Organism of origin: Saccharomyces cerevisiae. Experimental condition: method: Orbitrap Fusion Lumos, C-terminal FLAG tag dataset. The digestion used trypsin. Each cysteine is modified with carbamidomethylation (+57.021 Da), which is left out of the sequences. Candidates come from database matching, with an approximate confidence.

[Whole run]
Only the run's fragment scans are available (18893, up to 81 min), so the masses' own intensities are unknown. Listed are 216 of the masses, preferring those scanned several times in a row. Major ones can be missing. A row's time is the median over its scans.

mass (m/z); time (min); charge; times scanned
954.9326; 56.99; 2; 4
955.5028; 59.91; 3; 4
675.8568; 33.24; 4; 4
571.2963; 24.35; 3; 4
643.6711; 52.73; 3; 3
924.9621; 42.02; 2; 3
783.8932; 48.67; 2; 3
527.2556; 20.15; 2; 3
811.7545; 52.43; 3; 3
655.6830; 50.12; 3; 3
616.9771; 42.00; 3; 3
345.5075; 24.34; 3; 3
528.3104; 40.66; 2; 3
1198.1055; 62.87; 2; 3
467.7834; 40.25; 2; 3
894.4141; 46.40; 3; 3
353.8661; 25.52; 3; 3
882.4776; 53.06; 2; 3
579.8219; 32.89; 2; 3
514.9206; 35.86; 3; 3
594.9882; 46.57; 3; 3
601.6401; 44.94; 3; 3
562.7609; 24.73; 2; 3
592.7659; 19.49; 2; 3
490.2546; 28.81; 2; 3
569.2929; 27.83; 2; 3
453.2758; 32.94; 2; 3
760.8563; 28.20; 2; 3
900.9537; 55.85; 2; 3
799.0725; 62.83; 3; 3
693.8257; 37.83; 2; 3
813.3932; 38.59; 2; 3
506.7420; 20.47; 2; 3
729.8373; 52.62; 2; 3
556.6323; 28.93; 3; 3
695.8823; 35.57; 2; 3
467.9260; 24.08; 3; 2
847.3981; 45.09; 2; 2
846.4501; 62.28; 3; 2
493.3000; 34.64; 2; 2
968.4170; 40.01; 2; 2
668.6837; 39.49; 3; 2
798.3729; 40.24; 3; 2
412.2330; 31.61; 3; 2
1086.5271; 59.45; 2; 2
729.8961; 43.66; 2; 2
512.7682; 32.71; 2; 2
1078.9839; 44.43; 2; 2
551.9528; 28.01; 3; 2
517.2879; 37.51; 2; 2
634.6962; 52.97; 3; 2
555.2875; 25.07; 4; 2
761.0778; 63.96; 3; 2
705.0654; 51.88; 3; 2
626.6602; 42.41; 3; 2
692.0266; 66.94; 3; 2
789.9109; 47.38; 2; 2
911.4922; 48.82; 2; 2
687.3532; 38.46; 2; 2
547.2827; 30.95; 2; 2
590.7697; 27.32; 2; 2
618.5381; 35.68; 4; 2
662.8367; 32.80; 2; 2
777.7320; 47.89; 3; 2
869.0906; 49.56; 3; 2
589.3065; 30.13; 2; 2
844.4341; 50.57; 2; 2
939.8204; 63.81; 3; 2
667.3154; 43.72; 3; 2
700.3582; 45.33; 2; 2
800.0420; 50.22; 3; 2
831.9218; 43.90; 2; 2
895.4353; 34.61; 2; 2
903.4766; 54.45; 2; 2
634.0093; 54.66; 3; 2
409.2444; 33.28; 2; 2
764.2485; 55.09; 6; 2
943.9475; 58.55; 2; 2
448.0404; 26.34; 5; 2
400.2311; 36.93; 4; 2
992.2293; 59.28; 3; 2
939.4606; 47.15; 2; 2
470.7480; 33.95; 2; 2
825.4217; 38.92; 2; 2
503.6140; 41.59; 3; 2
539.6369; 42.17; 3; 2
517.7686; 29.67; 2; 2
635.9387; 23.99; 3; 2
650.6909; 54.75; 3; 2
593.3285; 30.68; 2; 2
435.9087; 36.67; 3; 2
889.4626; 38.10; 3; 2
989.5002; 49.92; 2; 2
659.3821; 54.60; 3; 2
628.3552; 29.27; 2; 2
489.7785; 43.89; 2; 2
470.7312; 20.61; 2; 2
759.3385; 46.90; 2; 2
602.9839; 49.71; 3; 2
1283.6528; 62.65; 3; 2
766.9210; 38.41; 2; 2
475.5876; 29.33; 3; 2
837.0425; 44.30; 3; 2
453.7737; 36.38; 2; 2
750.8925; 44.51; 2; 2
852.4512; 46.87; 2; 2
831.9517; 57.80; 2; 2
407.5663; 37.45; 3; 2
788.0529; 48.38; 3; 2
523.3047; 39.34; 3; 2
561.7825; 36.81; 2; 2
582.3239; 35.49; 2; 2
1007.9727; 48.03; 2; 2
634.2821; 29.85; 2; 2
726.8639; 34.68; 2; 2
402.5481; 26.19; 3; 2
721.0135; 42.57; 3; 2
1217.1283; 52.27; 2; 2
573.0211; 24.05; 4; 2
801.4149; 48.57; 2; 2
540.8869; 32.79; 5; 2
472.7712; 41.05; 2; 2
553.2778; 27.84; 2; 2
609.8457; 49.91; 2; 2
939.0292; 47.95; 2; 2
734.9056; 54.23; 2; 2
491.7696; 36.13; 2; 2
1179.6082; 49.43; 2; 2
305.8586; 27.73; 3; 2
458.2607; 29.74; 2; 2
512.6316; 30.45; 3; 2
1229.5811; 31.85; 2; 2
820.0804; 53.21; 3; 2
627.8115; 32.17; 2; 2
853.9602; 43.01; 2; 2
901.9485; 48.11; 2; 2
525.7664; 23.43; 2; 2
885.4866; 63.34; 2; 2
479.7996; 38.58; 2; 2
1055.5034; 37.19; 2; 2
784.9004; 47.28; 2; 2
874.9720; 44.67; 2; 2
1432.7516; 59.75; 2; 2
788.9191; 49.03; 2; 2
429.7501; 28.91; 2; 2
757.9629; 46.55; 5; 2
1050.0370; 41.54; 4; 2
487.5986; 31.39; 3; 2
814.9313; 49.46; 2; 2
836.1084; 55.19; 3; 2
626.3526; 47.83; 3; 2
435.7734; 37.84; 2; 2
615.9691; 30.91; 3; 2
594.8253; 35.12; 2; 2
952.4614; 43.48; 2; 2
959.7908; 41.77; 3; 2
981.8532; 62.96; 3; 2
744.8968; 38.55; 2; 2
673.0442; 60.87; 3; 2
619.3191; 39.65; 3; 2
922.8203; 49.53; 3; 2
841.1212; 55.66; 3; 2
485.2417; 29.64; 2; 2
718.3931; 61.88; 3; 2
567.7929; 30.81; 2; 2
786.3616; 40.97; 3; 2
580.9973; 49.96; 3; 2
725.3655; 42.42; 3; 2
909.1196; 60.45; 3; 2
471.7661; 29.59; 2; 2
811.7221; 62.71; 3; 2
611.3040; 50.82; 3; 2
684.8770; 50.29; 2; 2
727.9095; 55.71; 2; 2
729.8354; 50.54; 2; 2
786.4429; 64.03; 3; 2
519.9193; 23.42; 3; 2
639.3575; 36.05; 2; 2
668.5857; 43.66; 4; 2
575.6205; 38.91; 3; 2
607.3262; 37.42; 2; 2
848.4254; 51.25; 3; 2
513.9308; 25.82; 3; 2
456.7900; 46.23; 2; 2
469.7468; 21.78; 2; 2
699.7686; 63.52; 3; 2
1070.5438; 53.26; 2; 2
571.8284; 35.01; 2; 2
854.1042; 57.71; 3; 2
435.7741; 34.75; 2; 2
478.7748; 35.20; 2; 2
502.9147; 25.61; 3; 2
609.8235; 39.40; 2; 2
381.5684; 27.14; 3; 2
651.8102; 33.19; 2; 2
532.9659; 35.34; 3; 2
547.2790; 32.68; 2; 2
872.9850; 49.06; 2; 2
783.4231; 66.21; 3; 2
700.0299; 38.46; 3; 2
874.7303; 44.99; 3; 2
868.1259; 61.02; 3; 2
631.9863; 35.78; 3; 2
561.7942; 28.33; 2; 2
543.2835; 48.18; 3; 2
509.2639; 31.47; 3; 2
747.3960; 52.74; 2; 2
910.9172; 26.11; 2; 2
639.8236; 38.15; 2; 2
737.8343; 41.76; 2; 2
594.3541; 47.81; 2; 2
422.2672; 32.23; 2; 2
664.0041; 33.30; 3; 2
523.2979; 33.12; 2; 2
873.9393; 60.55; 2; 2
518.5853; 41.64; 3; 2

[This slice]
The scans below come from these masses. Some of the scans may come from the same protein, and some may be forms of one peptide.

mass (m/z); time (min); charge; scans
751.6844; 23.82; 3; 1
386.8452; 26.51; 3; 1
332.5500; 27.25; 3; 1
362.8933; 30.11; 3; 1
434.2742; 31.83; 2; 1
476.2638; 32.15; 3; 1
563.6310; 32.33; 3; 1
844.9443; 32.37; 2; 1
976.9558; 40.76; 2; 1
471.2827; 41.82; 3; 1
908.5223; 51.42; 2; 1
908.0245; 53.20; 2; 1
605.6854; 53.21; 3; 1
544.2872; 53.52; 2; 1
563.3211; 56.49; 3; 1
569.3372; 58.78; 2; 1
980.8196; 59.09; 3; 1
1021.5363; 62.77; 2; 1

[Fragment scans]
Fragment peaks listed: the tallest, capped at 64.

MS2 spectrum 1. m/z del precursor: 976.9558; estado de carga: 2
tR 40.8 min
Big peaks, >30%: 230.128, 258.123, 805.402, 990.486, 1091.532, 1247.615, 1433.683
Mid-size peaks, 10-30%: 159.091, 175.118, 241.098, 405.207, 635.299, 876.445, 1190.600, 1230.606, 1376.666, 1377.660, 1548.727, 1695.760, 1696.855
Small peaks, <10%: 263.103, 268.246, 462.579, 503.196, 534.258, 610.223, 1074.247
Candidates, best first: {"WAFDGEGVTNAGITETER": "confident, 99%"}
From: U3 small nucleolar RNA-associated protein 10 (UTP10, P42945)
Ions assigned: 1091.532 [y10], 1247.615 [y12], 1433.683 [y14], 805.402 [y7], 990.486 [y9], 230.128 [a2], 258.123 [b2], 159.091 [immonium W], 876.445 [y8], 1695.760 [y16], 635.299 [y5], 175.118 [y1], 1190.600 [y11], 1230.606 [y12-NH3], 405.207 [y3], 1377.660 [y13 iso1], 1376.666 [y13], 263.103 [int. FD], 534.258 [y4]

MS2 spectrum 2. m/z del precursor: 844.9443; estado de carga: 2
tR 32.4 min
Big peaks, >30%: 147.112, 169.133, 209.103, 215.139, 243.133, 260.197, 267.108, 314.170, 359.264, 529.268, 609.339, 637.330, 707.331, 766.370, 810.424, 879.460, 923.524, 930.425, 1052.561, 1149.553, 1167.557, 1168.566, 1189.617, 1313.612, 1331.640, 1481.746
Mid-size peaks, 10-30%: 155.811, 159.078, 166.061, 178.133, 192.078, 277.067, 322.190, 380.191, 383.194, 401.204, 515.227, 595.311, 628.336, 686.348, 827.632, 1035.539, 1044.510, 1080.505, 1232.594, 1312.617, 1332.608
Candidates, best first: {"IEASVHEISNSYVLK": "confident, 99%"}
From: U3 small nucleolar RNA-associated protein 10 (UTP10, P42945)
Ions assigned: 147.112 [y1], 260.197 [y2], 243.133 [b2], 1189.617 [y10], 766.370 [b7], 1168.566 [b11 iso1], 1052.561 [y9], 879.460 [b8], 215.139 [a2], 637.330 [b6], 1167.557 [b11], 1149.553 [b11-H2O], 314.170 [b3], 923.524 [y8], 359.264 [y3], 267.108 [int. HE], 383.194 [b4-H2O], 595.311 [y10++], 401.204 [b4], 380.191 [int. HEI], 1312.617 [b12-H2O], 1035.539 [y9-NH3], 159.078 [int. AS]

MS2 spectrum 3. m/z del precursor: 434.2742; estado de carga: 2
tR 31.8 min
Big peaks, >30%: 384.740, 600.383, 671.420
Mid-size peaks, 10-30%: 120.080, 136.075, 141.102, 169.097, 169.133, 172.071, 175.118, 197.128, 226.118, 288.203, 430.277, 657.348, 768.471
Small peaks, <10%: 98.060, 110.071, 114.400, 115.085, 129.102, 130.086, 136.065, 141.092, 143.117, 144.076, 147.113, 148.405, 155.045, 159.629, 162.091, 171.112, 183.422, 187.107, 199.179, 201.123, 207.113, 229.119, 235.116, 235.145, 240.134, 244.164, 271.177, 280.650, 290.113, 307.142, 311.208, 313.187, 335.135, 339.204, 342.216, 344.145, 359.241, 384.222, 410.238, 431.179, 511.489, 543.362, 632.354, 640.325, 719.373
Candidates, best first: {"VPAGLAALR": "confident, 99%"}
From: Eukaryotic translation initiation factor 5B (FUN12, P39730)
Ions assigned: 671.420 [y7], 600.383 [y6], 384.740 [y8++], 430.277 [y4], 141.102 [int. PA-CO], 768.471 [y8], 169.097 [int. PA], 175.118 [y1], 288.203 [y2], 226.118 [int. PAG], 169.133 [a2], 197.128 [b2], 543.362 [y5], 359.241 [y3], 339.204 [int. PAGL], 271.177 [y2-NH3], 171.112 [int. GL], 313.187 [int. AGLA], 410.238 [int. PAGLA], 342.216 [y3-NH3], 143.117 [int. GL-CO]

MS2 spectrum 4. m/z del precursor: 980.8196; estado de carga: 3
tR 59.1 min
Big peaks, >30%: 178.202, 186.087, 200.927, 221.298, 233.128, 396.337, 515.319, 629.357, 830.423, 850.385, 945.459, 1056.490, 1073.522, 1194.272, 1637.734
Candidates, best first: {"GQPYTETYLSSLIVDSLQDSNNPIGTK": "possible, 60%"}
From: Cell division cycle protein CDT1 (TAH11, P47112), if the peptide is right
Ions assigned: 515.319 [y5], 945.459 [y9], 1073.522 [y10], 1056.490 [y10-NH3], 186.087 [b2], 830.423 [y8], 629.357 [y6]

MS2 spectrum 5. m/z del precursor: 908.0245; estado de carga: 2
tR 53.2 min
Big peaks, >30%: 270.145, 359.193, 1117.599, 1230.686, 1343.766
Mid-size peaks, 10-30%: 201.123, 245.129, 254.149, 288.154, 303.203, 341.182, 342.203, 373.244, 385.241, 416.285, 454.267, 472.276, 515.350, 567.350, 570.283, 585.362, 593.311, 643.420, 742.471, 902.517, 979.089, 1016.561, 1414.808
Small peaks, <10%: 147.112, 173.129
Candidates, best first: {"ISSLALITNCVQVLGVK": "confident, 99%"}
From: U3 small nucleolar RNA-associated protein 10 (UTP10, P42945)
Ions assigned: 1117.599 [y10], 1230.686 [y11], 270.145 [b3-H2O], 359.193 [int. SSLA], 1343.766 [y12], 472.276 [b5], 585.362 [b6], 416.285 [y4], 1016.561 [y9], 288.154 [b3], 303.203 [y3], 1414.808 [y13], 454.267 [b5-H2O], 643.420 [y6], 385.241 [int. SLAL], 201.123 [b2], 902.517 [y8], 515.350 [y5], 742.471 [y7], 567.350 [b6-H2O], 173.129 [a2], 147.112 [y1]

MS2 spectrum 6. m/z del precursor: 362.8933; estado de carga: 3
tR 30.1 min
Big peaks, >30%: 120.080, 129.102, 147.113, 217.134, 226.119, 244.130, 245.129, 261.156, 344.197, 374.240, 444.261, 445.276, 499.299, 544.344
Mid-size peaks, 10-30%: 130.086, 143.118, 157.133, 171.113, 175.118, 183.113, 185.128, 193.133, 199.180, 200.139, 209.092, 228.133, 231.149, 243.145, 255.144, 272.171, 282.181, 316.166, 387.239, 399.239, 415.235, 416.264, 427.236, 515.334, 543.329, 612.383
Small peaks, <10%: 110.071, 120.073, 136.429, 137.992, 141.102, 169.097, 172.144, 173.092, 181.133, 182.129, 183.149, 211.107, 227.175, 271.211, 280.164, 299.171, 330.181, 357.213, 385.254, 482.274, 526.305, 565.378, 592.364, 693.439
Candidates, best first: {"KAPFVVALNK": "confident, 99%"}
From: Eukaryotic translation initiation factor 5B (FUN12, P39730)
Ions assigned: 261.156 [y2], 129.102 [y1-H2O], 445.276 [y4], 245.129 [int. PF], 344.197 [int. PFV], 120.080 [immonium F], 544.344 [y5], 147.113 [y1], 244.130 [y2-NH3], 217.134 [int. PF-CO], 444.261 [b4], 374.240 [y3], 543.329 [b5], 157.133 [int. AL-CO], 130.086 [y1-NH3], 515.334 [a5], 427.236 [b4-NH3], 316.166 [int. APF], 143.118 [int. VA-CO], 228.133 [int. LN], 185.128 [int. AL], 416.264 [a4], 171.113 [int. VA], 272.171 [b5++], 200.139 [b2], 183.113 [b2-NH3], 415.235 [int. APFV], 243.145 [y2-H2O], 182.129 [b2-H2O], 169.097 [int. AP], 526.305 [b5-NH3], 299.171 [int. ALN], 172.144 [a2], 280.164 [b3-NH3], 141.102 [int. AP-CO]

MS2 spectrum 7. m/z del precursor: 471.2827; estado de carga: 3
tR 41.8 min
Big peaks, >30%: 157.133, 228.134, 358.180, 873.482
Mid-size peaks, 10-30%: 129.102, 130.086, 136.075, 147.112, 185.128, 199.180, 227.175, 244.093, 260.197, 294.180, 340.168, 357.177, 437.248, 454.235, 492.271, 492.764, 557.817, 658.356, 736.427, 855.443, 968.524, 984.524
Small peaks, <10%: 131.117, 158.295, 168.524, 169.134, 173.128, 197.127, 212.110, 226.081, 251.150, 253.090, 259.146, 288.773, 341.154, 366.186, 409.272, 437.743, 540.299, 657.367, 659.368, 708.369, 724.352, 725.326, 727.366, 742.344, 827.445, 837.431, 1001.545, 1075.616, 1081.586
Candidates, best first: {"AILLQHDTFLLK": "confident, 99%"}
From: Cell division cycle protein CDT1 (TAH11, P47112)
Ions assigned: 157.133 [a2], 873.482 [y7], 147.112 [y1], 199.180 [int. IL-CO], 129.102 [y1-H2O], 492.764 [y8-NH3++], 185.128 [b2], 492.271 [y8-H2O++], 736.427 [y6], 260.197 [y2], 437.248 [y7++], 227.175 [int. IL], 130.086 [y1-NH3], 984.524 [y8-NH3], 557.817 [y9++], 1001.545 [y8], 437.743 [b8-H2O++]

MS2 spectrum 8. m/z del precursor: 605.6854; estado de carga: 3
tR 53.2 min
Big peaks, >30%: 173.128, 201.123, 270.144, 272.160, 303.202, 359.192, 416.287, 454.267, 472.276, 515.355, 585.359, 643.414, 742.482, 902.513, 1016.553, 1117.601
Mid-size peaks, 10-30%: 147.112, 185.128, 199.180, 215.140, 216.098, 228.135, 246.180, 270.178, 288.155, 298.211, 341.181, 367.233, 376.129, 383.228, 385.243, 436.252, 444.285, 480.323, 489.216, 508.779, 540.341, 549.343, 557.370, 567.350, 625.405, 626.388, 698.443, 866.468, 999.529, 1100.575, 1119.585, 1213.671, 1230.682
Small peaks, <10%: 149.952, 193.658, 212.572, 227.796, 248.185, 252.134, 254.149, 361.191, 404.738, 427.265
Same neutral mass as scan 5, at another charge and at about the same time. Shared peaks include that scan's y4, y5, y6, y7, y8, y9, y10 and y11.
Candidates, best first: {"ISSLALITNCVQVLGVK": "confident, 99%"}
From: U3 small nucleolar RNA-associated protein 10 (UTP10, P42945)
Ions assigned: 643.414 [y6], 902.513 [y8], 742.482 [y7], 472.276 [b5], 1117.601 [y10], 416.287 [y4], 585.359 [b6], 1016.553 [y9], 359.192 [int. SSLA], 303.202 [y3], 454.267 [b5-H2O], 515.355 [y5], 201.123 [b2], 272.160 [int. SLA], 173.128 [a2], 270.144 [b3-H2O], 147.112 [y1], 567.350 [b6-H2O], 626.388 [y6-NH3], 1100.575 [y10-NH3], 216.098 [int. TN], 383.228 [b4-H2O], 288.155 [b3], 1230.682 [y11], 385.243 [int. SLAL], 185.128 [int. LA], 298.211 [int. LAL], 246.180 [y2], 228.135 [int. VQ], 999.529 [y9-NH3], 215.140 [int. IT], 698.443 [b7], 376.129 [int. TNC], 508.779 [y9++], 254.149 [int. SLA-H2O]

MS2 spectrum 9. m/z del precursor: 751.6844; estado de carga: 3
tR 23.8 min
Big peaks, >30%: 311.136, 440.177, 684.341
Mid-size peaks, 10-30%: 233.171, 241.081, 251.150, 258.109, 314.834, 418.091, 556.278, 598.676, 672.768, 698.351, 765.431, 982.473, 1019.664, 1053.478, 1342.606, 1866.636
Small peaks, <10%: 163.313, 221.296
Candidates, best first: {"[Gln->pyro-Glu]-QAQELEKNESSDNIGANTGHK": "probable, 90%"}
From: General amino acid permease AGP1 (AGP1, P25376)
Ions assigned: 684.341 [y7], 440.177 [b4], 311.136 [b3], 556.278 [y5], 1053.478 [b9], 258.109 [int. QE]

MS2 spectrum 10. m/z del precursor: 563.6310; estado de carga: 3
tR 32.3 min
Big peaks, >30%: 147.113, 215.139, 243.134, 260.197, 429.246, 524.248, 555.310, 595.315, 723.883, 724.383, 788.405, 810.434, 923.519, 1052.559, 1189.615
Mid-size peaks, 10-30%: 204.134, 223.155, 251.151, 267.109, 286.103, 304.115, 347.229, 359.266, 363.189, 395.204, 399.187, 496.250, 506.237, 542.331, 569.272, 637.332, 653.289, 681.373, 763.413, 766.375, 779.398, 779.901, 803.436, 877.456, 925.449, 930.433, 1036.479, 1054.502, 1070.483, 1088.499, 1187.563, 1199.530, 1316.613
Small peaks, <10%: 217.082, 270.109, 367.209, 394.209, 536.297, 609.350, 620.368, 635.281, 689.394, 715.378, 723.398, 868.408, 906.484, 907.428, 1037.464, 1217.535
Same neutral mass as scan 2, at another charge and at about the same time. The peaks in common include scan 2's b7, y1, y2, y3, y8, y9, y10 and y10++.
Candidates, best first: {"IEASVHEISNSYVLK": "confident, 99%"}
From: U3 small nucleolar RNA-associated protein 10 (UTP10, P42945)
Ions assigned: 215.139 [a2], 1052.559 [y9], 595.315 [y10++], 260.197 [y2], 147.113 [y1], 810.434 [y7], 243.134 [b2], 724.383 [y13++ iso1], 923.519 [y8], 788.405 [y14++], 723.883 [y13++], 1189.615 [y10], 779.901 [y14-H2O++ iso1], 779.398 [y14-H2O++], 637.332 [b6], 395.204 [int. ASVH], 359.266 [y3], 267.109 [int. HE], 766.375 [b7], 723.398 [y6]

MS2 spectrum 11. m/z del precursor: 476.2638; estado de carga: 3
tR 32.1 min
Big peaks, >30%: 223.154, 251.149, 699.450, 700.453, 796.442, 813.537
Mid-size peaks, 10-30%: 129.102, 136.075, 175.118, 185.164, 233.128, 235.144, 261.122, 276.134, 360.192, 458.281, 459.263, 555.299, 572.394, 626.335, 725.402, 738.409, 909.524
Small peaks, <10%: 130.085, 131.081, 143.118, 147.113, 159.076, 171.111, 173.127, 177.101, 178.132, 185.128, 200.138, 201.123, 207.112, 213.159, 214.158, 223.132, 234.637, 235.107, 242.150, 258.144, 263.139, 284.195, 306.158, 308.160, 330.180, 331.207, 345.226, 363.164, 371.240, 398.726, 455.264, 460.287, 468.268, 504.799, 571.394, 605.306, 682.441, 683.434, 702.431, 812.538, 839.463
Candidates, best first: {"ASPYVIAVASHGVR": "confident, 99%"}
From: General amino acid permease AGP1 (AGP1, P25376)
Ions assigned: 796.442 [y8], 626.335 [y6], 725.402 [y7], 909.524 [y9], 555.299 [y5], 175.118 [y1], 136.075 [immonium Y], 360.192 [int. PYV], 504.799 [y10++], 398.726 [y8++], 455.264 [y9++], 331.207 [y3], 242.150 [int. AVA], 159.076 [b2], 284.195 [int. VIA], 468.268 [y4], 131.081 [a2], 258.144 [int. VAS], 234.637 [y4++]
Likely interfering peptide: HIQLIGLR, 2+, precursor 475.30. Ions: 251.149 [b2], 345.226 [y3], 571.394 [y5], 699.450 [y6], 812.538 [y7]

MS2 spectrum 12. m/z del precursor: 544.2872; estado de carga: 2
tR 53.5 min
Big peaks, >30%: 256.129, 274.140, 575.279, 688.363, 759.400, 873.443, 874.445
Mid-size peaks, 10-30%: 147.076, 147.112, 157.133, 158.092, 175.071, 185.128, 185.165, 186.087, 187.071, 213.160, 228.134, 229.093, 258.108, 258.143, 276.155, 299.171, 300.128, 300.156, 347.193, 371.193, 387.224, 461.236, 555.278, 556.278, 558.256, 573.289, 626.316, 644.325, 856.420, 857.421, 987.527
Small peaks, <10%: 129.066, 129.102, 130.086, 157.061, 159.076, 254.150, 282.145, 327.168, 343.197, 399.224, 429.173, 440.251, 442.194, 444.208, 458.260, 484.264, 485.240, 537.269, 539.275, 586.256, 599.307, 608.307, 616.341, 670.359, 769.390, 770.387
Candidates, best first: {"QNVEKAAAEK": "probable, 85%"}
From: Eukaryotic translation initiation factor 5B (FUN12, P39730)
Ions assigned: 300.156 [b5++], 347.193 [y3], 371.193 [b7++], 276.155 [y2], 147.112 [y1], 258.143 [y2-H2O], 327.168 [b6-NH3++], 129.102 [y1-H2O], 130.086 [y1-NH3], 599.307 [b5], 670.359 [b6]

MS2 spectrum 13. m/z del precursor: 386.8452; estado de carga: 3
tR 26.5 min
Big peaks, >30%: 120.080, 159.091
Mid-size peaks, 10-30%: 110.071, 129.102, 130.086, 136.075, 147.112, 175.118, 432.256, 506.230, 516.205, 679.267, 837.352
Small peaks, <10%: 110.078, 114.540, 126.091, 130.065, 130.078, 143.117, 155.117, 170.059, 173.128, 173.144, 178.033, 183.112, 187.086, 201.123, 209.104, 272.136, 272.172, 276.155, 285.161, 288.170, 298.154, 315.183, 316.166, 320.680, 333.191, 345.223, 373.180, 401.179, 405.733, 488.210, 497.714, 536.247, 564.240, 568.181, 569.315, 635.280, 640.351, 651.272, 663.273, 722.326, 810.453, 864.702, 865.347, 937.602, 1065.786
Candidates, best first: {"FDRDEYWK": "probable, 95%"}
From: U3 small nucleolar RNA-associated protein 10 (UTP10, P42945)
Ions assigned: 120.080 [immonium F], 159.091 [immonium W], 516.205 [int. DRDE], 136.075 [immonium Y], 130.086 [y1-NH3], 147.112 [y1], 129.102 [y1-H2O], 506.230 [y7++], 333.191 [y2], 722.326 [y5-H2O], 272.136 [int. DR], 663.273 [b5], 564.240 [int. RDEY], 316.166 [y2-NH3], 635.280 [a5], 401.179 [int. RDE], 497.714 [b7-H2O++], 315.183 [y2-H2O]

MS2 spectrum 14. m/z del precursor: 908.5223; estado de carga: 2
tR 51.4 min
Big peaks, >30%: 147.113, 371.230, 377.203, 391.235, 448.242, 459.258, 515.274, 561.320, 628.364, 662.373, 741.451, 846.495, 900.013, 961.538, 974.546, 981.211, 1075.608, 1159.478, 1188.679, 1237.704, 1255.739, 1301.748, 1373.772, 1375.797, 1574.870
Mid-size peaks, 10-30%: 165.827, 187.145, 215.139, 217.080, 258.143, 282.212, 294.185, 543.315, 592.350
Candidates, best first: {"KLEGSILTQALTLATEK": "confident, 99%"}
From: U3 small nucleolar RNA-associated protein 10 (UTP10, P42945)
Ions assigned: 1075.608 [y10], 1188.679 [y11], 448.242 [y4], 1574.870 [y15], 662.373 [y6], 377.203 [y3], 561.320 [y5], 741.451 [b7], 628.364 [b6], 846.495 [y8], 1237.704 [b12-H2O], 974.546 [y9], 147.113 [y1], 900.013 [p-NH3++], 515.274 [b5], 1255.739 [b12], 371.230 [b3], 1301.748 [y12], 215.139 [int. LT], 258.143 [y2-H2O], 543.315 [y5-H2O], 187.145 [int. LT-CO]

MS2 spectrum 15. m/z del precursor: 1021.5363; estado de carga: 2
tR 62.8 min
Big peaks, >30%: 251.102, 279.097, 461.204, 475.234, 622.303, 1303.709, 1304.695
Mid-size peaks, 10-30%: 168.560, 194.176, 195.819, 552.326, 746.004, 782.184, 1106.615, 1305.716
Candidates, best first: {"DYVTFLPTGVLTIFPCAK": "possible, 60%"}
From: Cell division cycle protein CDT1 (TAH11, P47112), if the peptide is right
Ions assigned: 475.234 [y4], 461.204 [b4-H2O], 1303.709 [y12], 251.102 [a2], 279.097 [b2], 622.303 [y5]

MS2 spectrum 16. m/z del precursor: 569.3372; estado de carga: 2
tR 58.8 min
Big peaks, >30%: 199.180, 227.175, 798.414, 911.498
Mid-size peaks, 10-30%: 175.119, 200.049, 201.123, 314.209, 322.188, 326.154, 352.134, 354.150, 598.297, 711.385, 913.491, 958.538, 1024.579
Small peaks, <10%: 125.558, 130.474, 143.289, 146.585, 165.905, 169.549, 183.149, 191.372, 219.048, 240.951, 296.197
Candidates, best first: {"LLLSLFEFR": "confident, 99%"}
From: U3 small nucleolar RNA-associated protein 10 (UTP10, P42945)
Ions assigned: 911.498 [y7], 199.180 [a2], 798.414 [y6], 227.175 [b2], 598.297 [y4], 711.385 [y5], 322.188 [y2], 1024.579 [y8], 201.123 [int. LS], 175.119 [y1], 314.209 [int. LLS], 296.197 [int. LLS-H2O]

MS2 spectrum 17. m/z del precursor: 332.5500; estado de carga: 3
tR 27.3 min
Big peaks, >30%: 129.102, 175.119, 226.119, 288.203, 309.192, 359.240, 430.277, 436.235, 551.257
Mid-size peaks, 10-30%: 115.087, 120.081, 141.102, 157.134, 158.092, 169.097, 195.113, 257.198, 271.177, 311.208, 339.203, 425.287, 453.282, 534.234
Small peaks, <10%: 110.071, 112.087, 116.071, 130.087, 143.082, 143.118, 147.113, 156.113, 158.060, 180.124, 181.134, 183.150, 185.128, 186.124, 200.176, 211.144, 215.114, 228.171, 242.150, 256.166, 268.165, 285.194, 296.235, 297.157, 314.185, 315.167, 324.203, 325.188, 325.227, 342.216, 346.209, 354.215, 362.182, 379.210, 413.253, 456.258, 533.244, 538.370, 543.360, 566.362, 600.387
Relative to scan 3, this peptide measures about 128.09 Da heavier. Shared peaks include that scan's y1, y2, y3, y4, y5 and y6. Moved by the same mass: scan 3's b2 to 325.227 (b3 here).
Candidates, best first: {"KVPAGLAALR": "confident, 99%"}
From: Eukaryotic translation initiation factor 5B (FUN12, P39730)
Ions assigned: 430.277 [y4], 359.240 [y3], 175.119 [y1], 226.119 [int. PAG], 288.203 [y2], 425.287 [a5], 339.203 [int. PAGL], 271.177 [y2-NH3], 453.282 [b5], 169.097 [int. PA], 158.092 [y1-NH3], 141.102 [int. PA-CO], 115.087 [int. AA-CO], 157.134 [int. LA-CO], 538.370 [a6], 185.128 [int. LA], 342.216 [y3-NH3], 543.360 [y5], 413.253 [y4-NH3], 228.171 [b2], 112.087 [immonium R-NH3], 143.082 [int. AA], 325.188 [int. VPAG], 211.144 [b2-NH3], 600.387 [y6], 325.227 [b3], 256.166 [int. LAA], 566.362 [b6], 200.176 [a2], 268.165 [int. VPA], 180.124 [y3++], 346.209 [b8-NH3++], 242.150 [int. AGL]

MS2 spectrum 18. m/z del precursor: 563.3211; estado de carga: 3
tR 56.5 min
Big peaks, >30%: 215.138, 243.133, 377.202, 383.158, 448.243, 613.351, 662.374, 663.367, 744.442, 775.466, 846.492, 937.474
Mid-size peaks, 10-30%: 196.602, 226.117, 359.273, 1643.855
Against scan 14, the neutral mass is about 128.09 Da lighter. Recurring here: scan 14's y3, y4, y6 and y8. Moved by the same mass: that scan's b7 to 613.351 (b6 here).
Candidates, best first: {"LEGSILTQALTLATEK": "probable, 90%"}
From: U3 small nucleolar RNA-associated protein 10 (UTP10, P42945)
Ions assigned: 662.374 [y6], 846.492 [y8], 243.133 [b2], 215.138 [a2], 775.466 [y7], 448.243 [y4], 613.351 [b6], 377.202 [y3]

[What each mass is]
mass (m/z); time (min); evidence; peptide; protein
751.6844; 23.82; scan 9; [Gln->pyro-Glu]-QAQELEKNESSDNIGANTGHK; AGP1
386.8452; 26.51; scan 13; FDRDEYWK; UTP10
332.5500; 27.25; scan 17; KVPAGLAALR; FUN12
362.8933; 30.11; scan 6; KAPFVVALNK; FUN12
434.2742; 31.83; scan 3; VPAGLAALR; FUN12
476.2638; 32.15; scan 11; ASPYVIAVASHGVR; AGP1
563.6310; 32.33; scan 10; IEASVHEISNSYVLK; UTP10
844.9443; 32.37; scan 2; IEASVHEISNSYVLK; UTP10
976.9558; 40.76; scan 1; WAFDGEGVTNAGITETER; UTP10
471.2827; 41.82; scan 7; AILLQHDTFLLK; TAH11
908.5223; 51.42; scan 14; KLEGSILTQALTLATEK; UTP10
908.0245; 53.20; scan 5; ISSLALITNCVQVLGVK; UTP10
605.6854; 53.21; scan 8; ISSLALITNCVQVLGVK; UTP10
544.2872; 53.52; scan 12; QNVEKAAAEK; FUN12
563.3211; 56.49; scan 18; LEGSILTQALTLATEK; UTP10
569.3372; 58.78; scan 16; LLLSLFEFR; UTP10
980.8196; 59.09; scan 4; GQPYTETYLSSLIVDSLQDSNNPIGTK (uncertain); TAH11, if the peptide is right
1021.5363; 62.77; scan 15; DYVTFLPTGVLTIFPCAK (uncertain); TAH11, if the peptide is right

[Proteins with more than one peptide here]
- Scans 1, 2, 5, 8, 10, 13, 14, 16 and 18: 7 peptides of U3 small nucleolar RNA-associated protein 10 (UTP10, P42945). These scans cover residues 1323-1339, 1349-1365, 1503-1511, 1524-1538, 1554-1571 and 1632-1639 of its 1769 residues.
- Scans 3, 6, 12 and 17: 4 peptides of Eukaryotic translation initiation factor 5B (FUN12, P39730). These scans cover residues 130-139, 165-174 and 522-531 of its 1002 residues.
- Scans 9 and 11: 2 peptides of General amino acid permease AGP1 (AGP1, P25376). These scans cover residues 92-112 and 389-402 of its 633 residues.